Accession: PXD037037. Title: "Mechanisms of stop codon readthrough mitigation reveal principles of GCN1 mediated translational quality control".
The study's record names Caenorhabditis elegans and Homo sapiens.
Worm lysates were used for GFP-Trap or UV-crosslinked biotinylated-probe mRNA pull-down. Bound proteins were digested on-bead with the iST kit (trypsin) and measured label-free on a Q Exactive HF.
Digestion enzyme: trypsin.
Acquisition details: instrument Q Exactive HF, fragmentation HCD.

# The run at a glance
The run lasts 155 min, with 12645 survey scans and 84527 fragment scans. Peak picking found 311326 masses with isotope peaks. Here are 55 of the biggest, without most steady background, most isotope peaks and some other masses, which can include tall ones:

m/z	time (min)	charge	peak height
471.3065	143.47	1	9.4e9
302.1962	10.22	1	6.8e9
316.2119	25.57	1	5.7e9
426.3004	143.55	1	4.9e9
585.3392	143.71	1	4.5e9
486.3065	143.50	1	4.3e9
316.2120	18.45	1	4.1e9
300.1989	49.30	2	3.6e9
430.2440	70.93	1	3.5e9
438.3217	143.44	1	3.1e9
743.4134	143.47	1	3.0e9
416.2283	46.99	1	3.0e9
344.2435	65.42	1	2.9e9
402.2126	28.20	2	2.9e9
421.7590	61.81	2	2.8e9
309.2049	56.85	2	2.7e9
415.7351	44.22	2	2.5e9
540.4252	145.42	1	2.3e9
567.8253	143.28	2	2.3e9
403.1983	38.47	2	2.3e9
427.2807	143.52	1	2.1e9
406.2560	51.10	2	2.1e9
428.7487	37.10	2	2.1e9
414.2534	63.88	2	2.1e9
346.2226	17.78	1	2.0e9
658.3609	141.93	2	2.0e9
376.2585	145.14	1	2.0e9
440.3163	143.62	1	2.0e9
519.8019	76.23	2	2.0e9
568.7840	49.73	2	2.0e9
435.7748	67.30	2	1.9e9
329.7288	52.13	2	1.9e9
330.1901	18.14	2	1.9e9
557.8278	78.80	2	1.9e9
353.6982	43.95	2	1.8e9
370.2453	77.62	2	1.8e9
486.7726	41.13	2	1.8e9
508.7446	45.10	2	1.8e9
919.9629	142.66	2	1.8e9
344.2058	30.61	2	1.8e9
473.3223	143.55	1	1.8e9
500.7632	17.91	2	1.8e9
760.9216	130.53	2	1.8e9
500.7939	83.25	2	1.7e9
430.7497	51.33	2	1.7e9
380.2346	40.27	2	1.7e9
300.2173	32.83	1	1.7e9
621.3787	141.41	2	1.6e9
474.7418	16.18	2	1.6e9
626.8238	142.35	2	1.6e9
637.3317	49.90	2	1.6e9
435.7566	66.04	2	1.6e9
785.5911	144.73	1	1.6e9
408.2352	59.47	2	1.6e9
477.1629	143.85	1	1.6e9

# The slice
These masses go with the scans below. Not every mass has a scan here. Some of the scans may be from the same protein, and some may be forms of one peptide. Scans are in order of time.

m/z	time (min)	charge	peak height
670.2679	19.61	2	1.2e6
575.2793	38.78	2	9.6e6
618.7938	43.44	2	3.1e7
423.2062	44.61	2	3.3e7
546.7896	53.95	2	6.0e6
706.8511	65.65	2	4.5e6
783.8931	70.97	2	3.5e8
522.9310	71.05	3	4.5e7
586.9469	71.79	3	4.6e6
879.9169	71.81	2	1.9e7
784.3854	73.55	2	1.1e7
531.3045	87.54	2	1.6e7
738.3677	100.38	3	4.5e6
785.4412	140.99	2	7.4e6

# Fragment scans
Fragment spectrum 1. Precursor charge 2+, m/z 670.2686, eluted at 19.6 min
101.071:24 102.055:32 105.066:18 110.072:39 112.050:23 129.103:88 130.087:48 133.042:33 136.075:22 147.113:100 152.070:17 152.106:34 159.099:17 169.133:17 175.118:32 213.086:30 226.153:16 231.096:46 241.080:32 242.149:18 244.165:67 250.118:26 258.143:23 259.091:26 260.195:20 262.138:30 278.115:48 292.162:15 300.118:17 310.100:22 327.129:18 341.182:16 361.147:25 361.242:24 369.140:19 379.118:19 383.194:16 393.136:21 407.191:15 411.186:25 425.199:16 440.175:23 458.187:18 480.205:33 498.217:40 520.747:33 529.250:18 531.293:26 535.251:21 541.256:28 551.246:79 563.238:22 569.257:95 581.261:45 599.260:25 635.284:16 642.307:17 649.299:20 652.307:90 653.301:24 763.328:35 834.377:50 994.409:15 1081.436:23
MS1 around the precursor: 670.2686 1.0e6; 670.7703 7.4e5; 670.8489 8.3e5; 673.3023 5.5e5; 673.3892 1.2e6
Identified fragments: 147.113 y1 +K, 262.138 y2 +D, 535.251 y4 +C[Carbamidomethyl]L, 649.299 y5 +N, 763.328 y6 +N, 834.377 y7 +A, 994.409 y8 +C[Carbamidomethyl], 1081.436 y9 +S, 259.091 b2 +EE, 129.103 y1-H2O, 130.087 y1-NH3, 241.080 b2-H2O, 102.055 a1, 231.096 a2, 133.042 immonium C(cam)
Candidate: EESC[Carbamidomethyl]ANNC[Carbamidomethyl]LDK (prob. 0.99)
From: Isoform b of Mitochondrial import inner membrane translocase subunit Tim9 (tin-9.1, Q17754-2) (or a close relative)

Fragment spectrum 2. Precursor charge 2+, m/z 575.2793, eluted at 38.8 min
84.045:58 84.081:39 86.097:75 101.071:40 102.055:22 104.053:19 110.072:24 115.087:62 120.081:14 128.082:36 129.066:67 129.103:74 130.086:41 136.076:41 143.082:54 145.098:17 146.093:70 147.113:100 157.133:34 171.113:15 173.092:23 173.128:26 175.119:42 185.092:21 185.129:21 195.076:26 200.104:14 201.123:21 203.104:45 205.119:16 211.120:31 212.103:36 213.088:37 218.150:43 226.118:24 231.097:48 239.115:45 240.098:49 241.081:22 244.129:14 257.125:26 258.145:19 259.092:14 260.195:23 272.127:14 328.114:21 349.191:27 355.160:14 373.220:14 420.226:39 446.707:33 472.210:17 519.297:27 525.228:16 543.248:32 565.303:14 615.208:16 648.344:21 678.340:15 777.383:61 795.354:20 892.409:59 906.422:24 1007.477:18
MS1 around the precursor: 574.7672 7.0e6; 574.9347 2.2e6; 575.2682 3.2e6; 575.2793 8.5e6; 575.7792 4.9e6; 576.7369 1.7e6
Identified fragments: 147.113 y1 +K, 218.150 y2 +A, 349.191 y3 +M, 420.226 y4 +A, 519.297 y5 +V, 648.344 y6 +E, 777.383 y7 +E, 906.422 y8 +E, 1007.477 y9 +T, 143.082 b2 +AA, 244.129 b3 +T, 129.103 y1-H2O, 130.086 y1-NH3, 201.123 y2-NH3, 226.118 b3-H2O, 355.160 b4-H2O, 115.087 a2, 84.045 immonium E-H2O, 84.081 immonium K-NH3, 102.055 immonium E, 104.053 immonium M
Candidate: AATEEEVAMAK (prob. 0.99)
From: Cytochrome b-c1 complex subunit 1, mitochondrial (ucr-1, P98080)

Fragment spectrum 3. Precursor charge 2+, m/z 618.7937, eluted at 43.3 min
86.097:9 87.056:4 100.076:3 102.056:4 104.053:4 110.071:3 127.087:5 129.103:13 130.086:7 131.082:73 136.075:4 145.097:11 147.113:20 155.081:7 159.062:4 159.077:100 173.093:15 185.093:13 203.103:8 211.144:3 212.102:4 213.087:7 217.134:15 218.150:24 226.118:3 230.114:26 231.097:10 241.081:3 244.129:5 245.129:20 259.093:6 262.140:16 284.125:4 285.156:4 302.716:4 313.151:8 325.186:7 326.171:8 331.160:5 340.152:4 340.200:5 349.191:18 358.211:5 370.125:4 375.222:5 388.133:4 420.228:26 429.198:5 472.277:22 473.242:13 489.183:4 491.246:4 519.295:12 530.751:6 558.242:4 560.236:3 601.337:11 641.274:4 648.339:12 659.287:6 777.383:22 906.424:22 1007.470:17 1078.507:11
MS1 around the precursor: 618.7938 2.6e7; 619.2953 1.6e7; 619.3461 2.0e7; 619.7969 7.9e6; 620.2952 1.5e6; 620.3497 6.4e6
Relative to scan 2, this peptide measures about 87.03 Da heavier. The peaks in common include scan 2's y2, y3, y4, y5, y6, y7, y8 and y9. Moved by the same mass: scan 2's b2 to 230.114 (b3 here), b3 to 331.160 (b4 here).
Identified fragments: 147.113 y1 +K, 218.150 y2 +A, 349.191 y3 +M, 420.228 y4 +A, 519.295 y5 +V, 648.339 y6 +E, 777.383 y7 +E, 906.424 y8 +E, 1007.470 y9 +T, 1078.507 y10 +A, 159.077 b2 +SA, 230.114 b3 +A, 331.160 b4 +T, 129.103 y1-H2O, 130.086 y1-NH3, 530.751 y10-H2O^2, 212.102 b3-H2O, 313.151 b4-H2O, 131.082 a2, 145.097 int(AT-CO), 155.081 int(AT-H2O), 173.093 int(AT), 203.103 int(TE-CO), 213.087 int(TE-H2O), 226.118 int(AAT-H2O), 231.097 int(TE), 241.081 int(EE-H2O), 244.129 int(AAT), 259.093 int(EE), 370.125 int(EEE-H2O), 388.133 int(EEE), 429.198 int(EEVA), 489.183 int(TEEE), 102.056 immonium E, 104.053 immonium M
Candidate: SAATEEEVAMAK (prob. 0.99)
From: Cytochrome b-c1 complex subunit 1, mitochondrial (ucr-1, P98080)

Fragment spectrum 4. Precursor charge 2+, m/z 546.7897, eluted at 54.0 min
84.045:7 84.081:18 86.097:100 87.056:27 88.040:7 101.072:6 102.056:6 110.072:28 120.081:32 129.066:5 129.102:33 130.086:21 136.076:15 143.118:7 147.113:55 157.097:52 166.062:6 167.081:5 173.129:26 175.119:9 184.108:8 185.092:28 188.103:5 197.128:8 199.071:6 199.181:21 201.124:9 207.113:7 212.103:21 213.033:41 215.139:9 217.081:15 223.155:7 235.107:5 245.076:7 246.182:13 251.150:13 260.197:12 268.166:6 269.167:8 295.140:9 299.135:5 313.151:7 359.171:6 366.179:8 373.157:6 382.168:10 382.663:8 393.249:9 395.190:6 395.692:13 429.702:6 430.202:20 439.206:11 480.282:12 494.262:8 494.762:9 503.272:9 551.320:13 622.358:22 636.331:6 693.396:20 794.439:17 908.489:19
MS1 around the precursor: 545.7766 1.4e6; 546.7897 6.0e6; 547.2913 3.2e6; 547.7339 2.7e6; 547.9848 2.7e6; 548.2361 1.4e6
Identified fragments: 147.113 y1 +K, 246.182 y2 +V, 393.249 y3 +F, 480.282 y4 +S, 551.320 y5 +A, 622.358 y6 +A, 693.396 y7 +A, 794.439 y8 +T, 908.489 y9 +N, 503.272 y10^2 +P, 185.092 b2 +SP, 299.135 b3 +N, 129.102 y1-H2O, 130.086 y1-NH3, 494.762 y10-NH3^2, 167.081 b2-H2O, 382.168 b4-H2O, 157.097 a2, 295.140 int(PNT-H2O), 313.151 int(PNT), 84.081 immonium K-NH3, 87.056 immonium N, 120.081 immonium F
Candidate: SPNTAAASFVK (prob. 0.99)
From: Choline/carnitine acyltransferase domain-containing protein (B0395.3, Q17499)

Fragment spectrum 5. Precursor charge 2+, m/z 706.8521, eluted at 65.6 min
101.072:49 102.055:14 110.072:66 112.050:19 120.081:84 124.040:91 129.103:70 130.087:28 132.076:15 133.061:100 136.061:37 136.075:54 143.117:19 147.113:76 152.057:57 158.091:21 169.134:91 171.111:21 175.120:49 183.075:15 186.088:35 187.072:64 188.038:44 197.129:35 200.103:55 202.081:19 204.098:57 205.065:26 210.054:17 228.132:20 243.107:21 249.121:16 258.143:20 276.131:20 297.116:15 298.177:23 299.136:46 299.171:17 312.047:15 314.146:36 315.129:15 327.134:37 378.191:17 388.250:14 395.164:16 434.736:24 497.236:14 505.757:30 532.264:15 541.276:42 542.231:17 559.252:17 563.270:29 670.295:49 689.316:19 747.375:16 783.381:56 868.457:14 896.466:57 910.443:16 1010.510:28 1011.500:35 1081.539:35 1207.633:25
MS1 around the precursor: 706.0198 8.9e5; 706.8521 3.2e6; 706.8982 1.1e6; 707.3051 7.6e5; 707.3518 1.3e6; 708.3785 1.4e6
Identified fragments: 133.061 y1 +N, 204.098 y2 +A, 276.131 b2 +FQ, 542.231 b4 +EH, 670.295 b5 +Q, 783.381 b6 +L, 896.466 b7 +L, 1010.510 b8 +N, 505.757 b8^2, 1081.539 b9 +A, 541.276 b9^2, 186.088 y2-H2O, 187.072 y2-NH3, 314.146 y3-H2O, 315.129 y3-NH3, 497.236 b8-NH3^2, 532.264 b9-H2O^2, 299.171 int(LNA), 395.164 int(QEH), 101.072 immonium Q, 102.055 immonium E, 110.072 immonium H, 120.081 immonium F
Candidate: FQEHQLLNAQAN (prob. 0.99)
From: Isoform b of Mitochondrial import inner membrane translocase subunit Tim9 (tin-9.1, Q17754-2) (or a close relative)

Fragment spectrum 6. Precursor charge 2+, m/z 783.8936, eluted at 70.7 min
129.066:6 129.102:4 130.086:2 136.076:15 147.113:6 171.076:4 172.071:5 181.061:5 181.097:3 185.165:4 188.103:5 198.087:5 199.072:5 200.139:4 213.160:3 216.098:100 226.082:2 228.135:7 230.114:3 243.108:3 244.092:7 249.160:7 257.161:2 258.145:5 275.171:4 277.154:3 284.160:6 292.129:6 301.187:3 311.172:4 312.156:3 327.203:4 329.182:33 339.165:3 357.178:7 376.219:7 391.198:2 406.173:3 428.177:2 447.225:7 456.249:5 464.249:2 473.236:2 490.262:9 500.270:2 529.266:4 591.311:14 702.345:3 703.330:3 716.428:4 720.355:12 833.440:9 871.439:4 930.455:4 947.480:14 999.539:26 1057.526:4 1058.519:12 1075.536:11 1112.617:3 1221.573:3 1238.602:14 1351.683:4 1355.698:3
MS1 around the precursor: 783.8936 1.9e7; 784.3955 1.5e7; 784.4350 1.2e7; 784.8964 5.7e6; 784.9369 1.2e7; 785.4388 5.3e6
Identified fragments: 147.113 y1 +K, 275.171 y2 +Q, 376.219 y3 +T, 490.262 y4 +N, 591.311 y5 +T, 720.355 y6 +E, 833.440 y7 +L, 947.480 y8 +N, 1075.536 y9 +Q, 1238.602 y10 +Y, 1351.683 y11 +L, 216.098 b2 +TN, 329.182 b3 +L, 129.102 y1-H2O, 130.086 y1-NH3, 257.161 y2-H2O, 258.145 y2-NH3, 473.236 y4-NH3, 702.345 y6-H2O, 703.330 y6-NH3, 930.455 y8-NH3, 1057.526 y9-H2O, 1058.519 y9-NH3, 529.266 y9-H2O^2, 1221.573 y10-NH3, 198.087 b2-H2O, 199.072 b2-NH3, 311.172 b3-H2O, 312.156 b3-NH3, 188.103 a2, 301.187 a3, 200.139 int(NL-CO), 228.135 int(NL), 230.114 int(TQ), 243.108 int(QN), 249.160 int(LY-CO), 277.154 int(LY), 292.129 int(YQ), 339.165 int(NLE-H2O), 357.178 int(NLE), 391.198 int(NLY), 406.173 int(YQN), 136.076 immonium Y
Candidate: TNLYQNLETNTQK (prob. 0.99)
From: Cytochrome b-c1 complex subunit 1, mitochondrial (ucr-1, P98080)
Another precursor seems to contribute: VLNELPADYHLRK (2+, m/z 784.44): 213.160 b2, 327.203 b3, 456.249 b4, 999.539 y8, 1112.617 y9

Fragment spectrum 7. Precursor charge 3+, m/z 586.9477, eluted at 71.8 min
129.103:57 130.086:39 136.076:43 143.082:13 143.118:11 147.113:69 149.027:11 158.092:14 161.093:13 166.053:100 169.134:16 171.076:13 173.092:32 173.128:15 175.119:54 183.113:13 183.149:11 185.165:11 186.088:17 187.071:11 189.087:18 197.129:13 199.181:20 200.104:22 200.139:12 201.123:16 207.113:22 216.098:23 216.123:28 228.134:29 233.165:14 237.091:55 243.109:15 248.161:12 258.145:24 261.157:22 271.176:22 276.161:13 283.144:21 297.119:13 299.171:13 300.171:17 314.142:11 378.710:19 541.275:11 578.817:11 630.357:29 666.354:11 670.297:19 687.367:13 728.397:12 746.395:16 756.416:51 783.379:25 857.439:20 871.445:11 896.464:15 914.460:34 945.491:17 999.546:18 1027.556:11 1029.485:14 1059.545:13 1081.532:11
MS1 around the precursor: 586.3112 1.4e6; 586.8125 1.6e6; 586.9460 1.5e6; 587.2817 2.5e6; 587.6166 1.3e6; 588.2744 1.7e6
Against scan 5, the neutral mass is about 346.13 Da heavier. Recurring here: that scan's b5, b6, b7 and b9^2.
Identified fragments: 166.053 y1 +M[Oxidation], 237.091 y2 +A, 670.297 b5, 783.379 b6 +L, 896.464 b7 +L, 541.275 b9^2 +NA, 173.092 y2-CH4SO
Candidate: FQEHQLLNAQANGAAM[Oxidation] (prob. 0.90)
From: Isoform b of Mitochondrial import inner membrane translocase subunit Tim9 (tin-9.1, Q17754-2)

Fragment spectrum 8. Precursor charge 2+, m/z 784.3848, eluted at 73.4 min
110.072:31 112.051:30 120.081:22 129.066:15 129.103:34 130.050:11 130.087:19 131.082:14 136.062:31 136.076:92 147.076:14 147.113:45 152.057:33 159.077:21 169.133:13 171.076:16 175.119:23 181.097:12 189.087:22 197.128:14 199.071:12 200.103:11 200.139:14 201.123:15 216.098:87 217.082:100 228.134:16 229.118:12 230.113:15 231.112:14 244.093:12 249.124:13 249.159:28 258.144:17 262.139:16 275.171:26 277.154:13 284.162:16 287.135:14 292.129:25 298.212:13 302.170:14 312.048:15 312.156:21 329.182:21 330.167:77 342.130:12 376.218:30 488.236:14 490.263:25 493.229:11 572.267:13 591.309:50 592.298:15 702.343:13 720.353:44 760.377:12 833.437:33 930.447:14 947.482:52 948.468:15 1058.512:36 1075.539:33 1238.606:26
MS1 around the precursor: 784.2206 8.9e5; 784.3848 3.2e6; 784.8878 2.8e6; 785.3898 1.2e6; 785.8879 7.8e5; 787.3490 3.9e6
Relative to scan 6, the neutral mass is about 0.98 Da heavier. The peaks in common include scan 6's y3, y4, y5, y6, y7, y8, y9 and y10. Moved by the same mass: scan 6's b2 to 217.082, b3 to 330.167.
Identified fragments: 147.113 y1 +K, 275.171 y2 +Q, 376.218 y3 +T, 490.263 y4 +N, 591.309 y5 +T, 720.353 y6 +E, 833.437 y7 +L, 947.482 y8 +N, 1075.539 y9 +Q, 1238.606 y10 +Y, 217.082 b2 +TN[Deamidated], 330.167 b3 +L, 493.229 b4 +Y, 129.103 y1-H2O, 130.087 y1-NH3, 258.144 y2-NH3, 702.343 y6-H2O, 930.447 y8-NH3, 1058.512 y9-NH3, 199.071 b2-H2O, 312.156 b3-H2O, 189.087 a2, 302.170 a3, 200.139 int(NL-CO), 201.123 int(N[Deamidated]L-CO), 216.098 int(TN), 228.134 int(NL), 229.118 int(N[Deamidated]L), 230.113 int(TQ), 249.159 int(LY-CO), 277.154 int(LY), 292.129 int(YQ), 136.076 immonium Y
Candidate: TN[Deamidated]LYQNLETNTQK (prob. 0.98)
From: Cytochrome b-c1 complex subunit 1, mitochondrial (ucr-1, P98080)

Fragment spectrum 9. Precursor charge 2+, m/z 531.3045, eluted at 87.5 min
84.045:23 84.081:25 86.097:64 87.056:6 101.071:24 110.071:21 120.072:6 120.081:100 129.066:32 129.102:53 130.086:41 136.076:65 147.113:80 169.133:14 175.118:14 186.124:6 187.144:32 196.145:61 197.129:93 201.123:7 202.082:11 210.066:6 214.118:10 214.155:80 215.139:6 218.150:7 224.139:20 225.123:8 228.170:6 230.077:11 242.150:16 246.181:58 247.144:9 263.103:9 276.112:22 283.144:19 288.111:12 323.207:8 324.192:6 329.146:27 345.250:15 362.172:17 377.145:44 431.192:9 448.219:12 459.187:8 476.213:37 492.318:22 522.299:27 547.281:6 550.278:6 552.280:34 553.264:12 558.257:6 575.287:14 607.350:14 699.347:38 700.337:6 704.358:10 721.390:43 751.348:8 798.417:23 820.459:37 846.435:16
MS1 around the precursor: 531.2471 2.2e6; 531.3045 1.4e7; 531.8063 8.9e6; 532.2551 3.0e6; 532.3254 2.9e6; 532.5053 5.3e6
Identified fragments: 147.113 y1 +K, 246.181 y2 +V, 345.250 y3 +V, 492.318 y4 +F, 607.350 y5 +D, 721.390 y6 +N, 820.459 y7 +V, 242.150 b2 +QI, 129.102 y1-H2O, 130.086 y1-NH3, 228.170 y2-H2O, 704.358 y6-NH3, 224.139 b2-H2O, 225.123 b2-NH3, 323.207 b3-H2O, 324.192 b3-NH3, 552.280 b5-H2O, 553.264 b5-NH3, 699.347 b6-H2O, 700.337 b6-NH3, 798.417 b7-H2O, 101.071 a1, 214.155 a2, 522.299 parent-H2O^2, 186.124 int(VN-CO), 202.082 int(ND-CO), 214.118 int(VN), 230.077 int(ND), 247.144 int(FV), 263.103 int(DF), 329.146 int(VND), 362.172 int(DFV), 377.145 int(NDF), 476.213 int(VNDF), 84.045 immonium Q-NH3, 84.081 immonium K-NH3, 86.097 immonium L/I, 87.056 immonium N, 120.081 immonium F
Candidate: QIVNDFVVK (prob. 0.99)
From: Choline/carnitine acyltransferase domain-containing protein (B0395.3, Q17499)

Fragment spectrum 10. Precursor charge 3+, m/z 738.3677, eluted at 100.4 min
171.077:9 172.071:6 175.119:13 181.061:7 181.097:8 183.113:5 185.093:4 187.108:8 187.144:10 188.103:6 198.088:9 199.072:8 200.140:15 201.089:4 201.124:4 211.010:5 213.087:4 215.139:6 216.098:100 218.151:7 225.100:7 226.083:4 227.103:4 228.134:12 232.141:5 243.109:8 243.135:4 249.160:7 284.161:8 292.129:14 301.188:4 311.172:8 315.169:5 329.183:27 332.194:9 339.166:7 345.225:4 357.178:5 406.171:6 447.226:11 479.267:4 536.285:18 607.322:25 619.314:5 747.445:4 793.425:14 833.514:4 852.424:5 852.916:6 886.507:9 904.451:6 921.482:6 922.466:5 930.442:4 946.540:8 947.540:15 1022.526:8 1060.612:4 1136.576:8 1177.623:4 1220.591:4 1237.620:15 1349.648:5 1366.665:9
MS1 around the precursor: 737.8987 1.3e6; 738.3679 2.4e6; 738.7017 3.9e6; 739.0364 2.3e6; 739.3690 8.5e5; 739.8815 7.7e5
Compared with scan 6, the neutral mass is about 646.31 Da heavier. Shared peaks include scan 6's b2 and b3. Moved by the same mass: that scan's y1 to 793.425 (y7 here), y2 to 921.482 (y8 here), y3 to 1022.526 (y9 here), y4 to 1136.576 (y10 here), y5 to 1237.620 (y11 here).
Identified fragments: 218.151 y2 +AK, 332.194 y3 +N, 479.267 y4 +F, 536.285 y5 +G, 607.322 y6 +A, 793.425 y7 +K[Carboxymethyl], 921.482 y8 +Q, 1022.526 y9 +T, 1136.576 y10 +N, 1237.620 y11 +T, 619.314 y11^2, 1366.665 y12 +E, 216.098 b2 +TN, 329.183 b3 +L, 200.140 y2-H2O, 201.124 y2-NH3, 315.169 y3-NH3, 904.451 y8-NH3, 1220.591 y11-NH3, 1349.648 y12-NH3, 852.424 y15-H2O^2, 852.916 y15-NH3^2, 198.088 b2-H2O, 199.072 b2-NH3, 311.172 b3-H2O, 188.103 a2, 301.188 a3, 215.139 int(LE-CO), 228.134 int(NL), 243.109 int(QN), 243.135 int(LE), 292.129 int(YQ), 339.166 int(NLE-H2O), 357.178 int(NLE), 406.171 int(YQN)
Candidate: TNLYQNLETNTQK[Carboxymethyl]AGFNAK (prob. 0.75) or another sequence or form (prob. 0.25)
From: Cytochrome b-c1 complex subunit 1, mitochondrial (ucr-1, P98080), if the peptide is right

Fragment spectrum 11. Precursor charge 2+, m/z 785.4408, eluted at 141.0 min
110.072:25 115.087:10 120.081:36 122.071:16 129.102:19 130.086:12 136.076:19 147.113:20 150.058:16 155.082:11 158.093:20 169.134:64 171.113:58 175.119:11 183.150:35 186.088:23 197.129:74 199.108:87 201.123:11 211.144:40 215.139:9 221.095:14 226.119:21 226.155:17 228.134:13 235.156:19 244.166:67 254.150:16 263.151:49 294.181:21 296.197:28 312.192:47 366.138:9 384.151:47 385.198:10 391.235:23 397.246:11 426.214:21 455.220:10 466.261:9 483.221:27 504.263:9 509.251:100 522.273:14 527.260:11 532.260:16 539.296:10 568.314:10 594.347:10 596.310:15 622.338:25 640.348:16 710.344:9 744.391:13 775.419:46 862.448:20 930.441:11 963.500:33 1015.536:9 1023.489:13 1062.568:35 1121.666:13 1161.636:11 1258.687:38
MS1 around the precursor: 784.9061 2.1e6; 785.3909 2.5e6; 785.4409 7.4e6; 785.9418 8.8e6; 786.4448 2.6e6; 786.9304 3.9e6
Identified fragments: 147.113 y1 +K, 244.166 y2 +P, 391.235 y3 +F, 522.273 y4 +M, 775.419 y7 +PGV, 862.448 y8 +S, 963.500 y9 +T, 1062.568 y10 +V, 1161.636 y11 +V, 1258.687 y12 +P, 199.108 b2 +TP, 312.192 b3 +L, 129.102 y1-H2O, 130.086 y1-NH3, 226.155 y2-H2O, 504.263 y4-H2O, 294.181 b3-H2O, 171.113 a2, 254.150 int(PGV), 296.197 int(PVV), 397.246 int(PVVT), 532.260 int(PGVMF), 120.081 immonium F
Candidate: TPLPVVTSPGVMFPK (prob. 0.99)
From: Choline/carnitine acyltransferase domain-containing protein (B0395.3, Q17499)

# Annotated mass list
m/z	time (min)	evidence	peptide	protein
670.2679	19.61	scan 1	EESC[Carbamidomethyl]ANNC[Carbamidomethyl]LDK	tin-9.1 (or a close relative)
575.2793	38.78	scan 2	AATEEEVAMAK	ucr-1
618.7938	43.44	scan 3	SAATEEEVAMAK	ucr-1
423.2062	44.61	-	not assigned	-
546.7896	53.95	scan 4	SPNTAAASFVK	Choline/carnitine acyltransferase domain-containing protein (Q17499)
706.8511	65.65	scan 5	FQEHQLLNAQAN	tin-9.1 (or a close relative)
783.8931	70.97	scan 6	TNLYQNLETNTQK	ucr-1
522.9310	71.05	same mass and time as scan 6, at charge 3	TNLYQNLETNTQK	ucr-1
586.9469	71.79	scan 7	FQEHQLLNAQANGAAM[Oxidation]	tin-9.1
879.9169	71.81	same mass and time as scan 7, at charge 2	FQEHQLLNAQANGAAM[Oxidation]	tin-9.1
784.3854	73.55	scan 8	TN[Deamidated]LYQNLETNTQK	ucr-1
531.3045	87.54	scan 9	QIVNDFVVK	Choline/carnitine acyltransferase domain-containing protein (Q17499)
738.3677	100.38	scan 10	TNLYQNLETNTQK[Carboxymethyl]AGFNAK (uncertain)	ucr-1, if the peptide is right
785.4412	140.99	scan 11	TPLPVVTSPGVMFPK	Choline/carnitine acyltransferase domain-containing protein (Q17499)

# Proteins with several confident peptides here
- Scans 1, 5 and 7: 3 peptides of Isoform b of Mitochondrial import inner membrane translocase subunit Tim9 (tin-9.1, Q17754-2). These scans cover residues 41-51 and 63-78 of its 78 residues. 2 of the peptides could also come from a close relative.
- Scans 2, 3, 6 and 8: 3 peptides of Cytochrome b-c1 complex subunit 1, mitochondrial (ucr-1, P98080). These scans cover residues 372-383 and 388-400 of its 471 residues. Scan 10 may belong here too.
- Scans 4, 9 and 11: 3 peptides of Choline/carnitine acyltransferase domain-containing protein (B0395.3, Q17499). These scans cover residues 55-63, 97-111 and 455-465 of its 614 residues.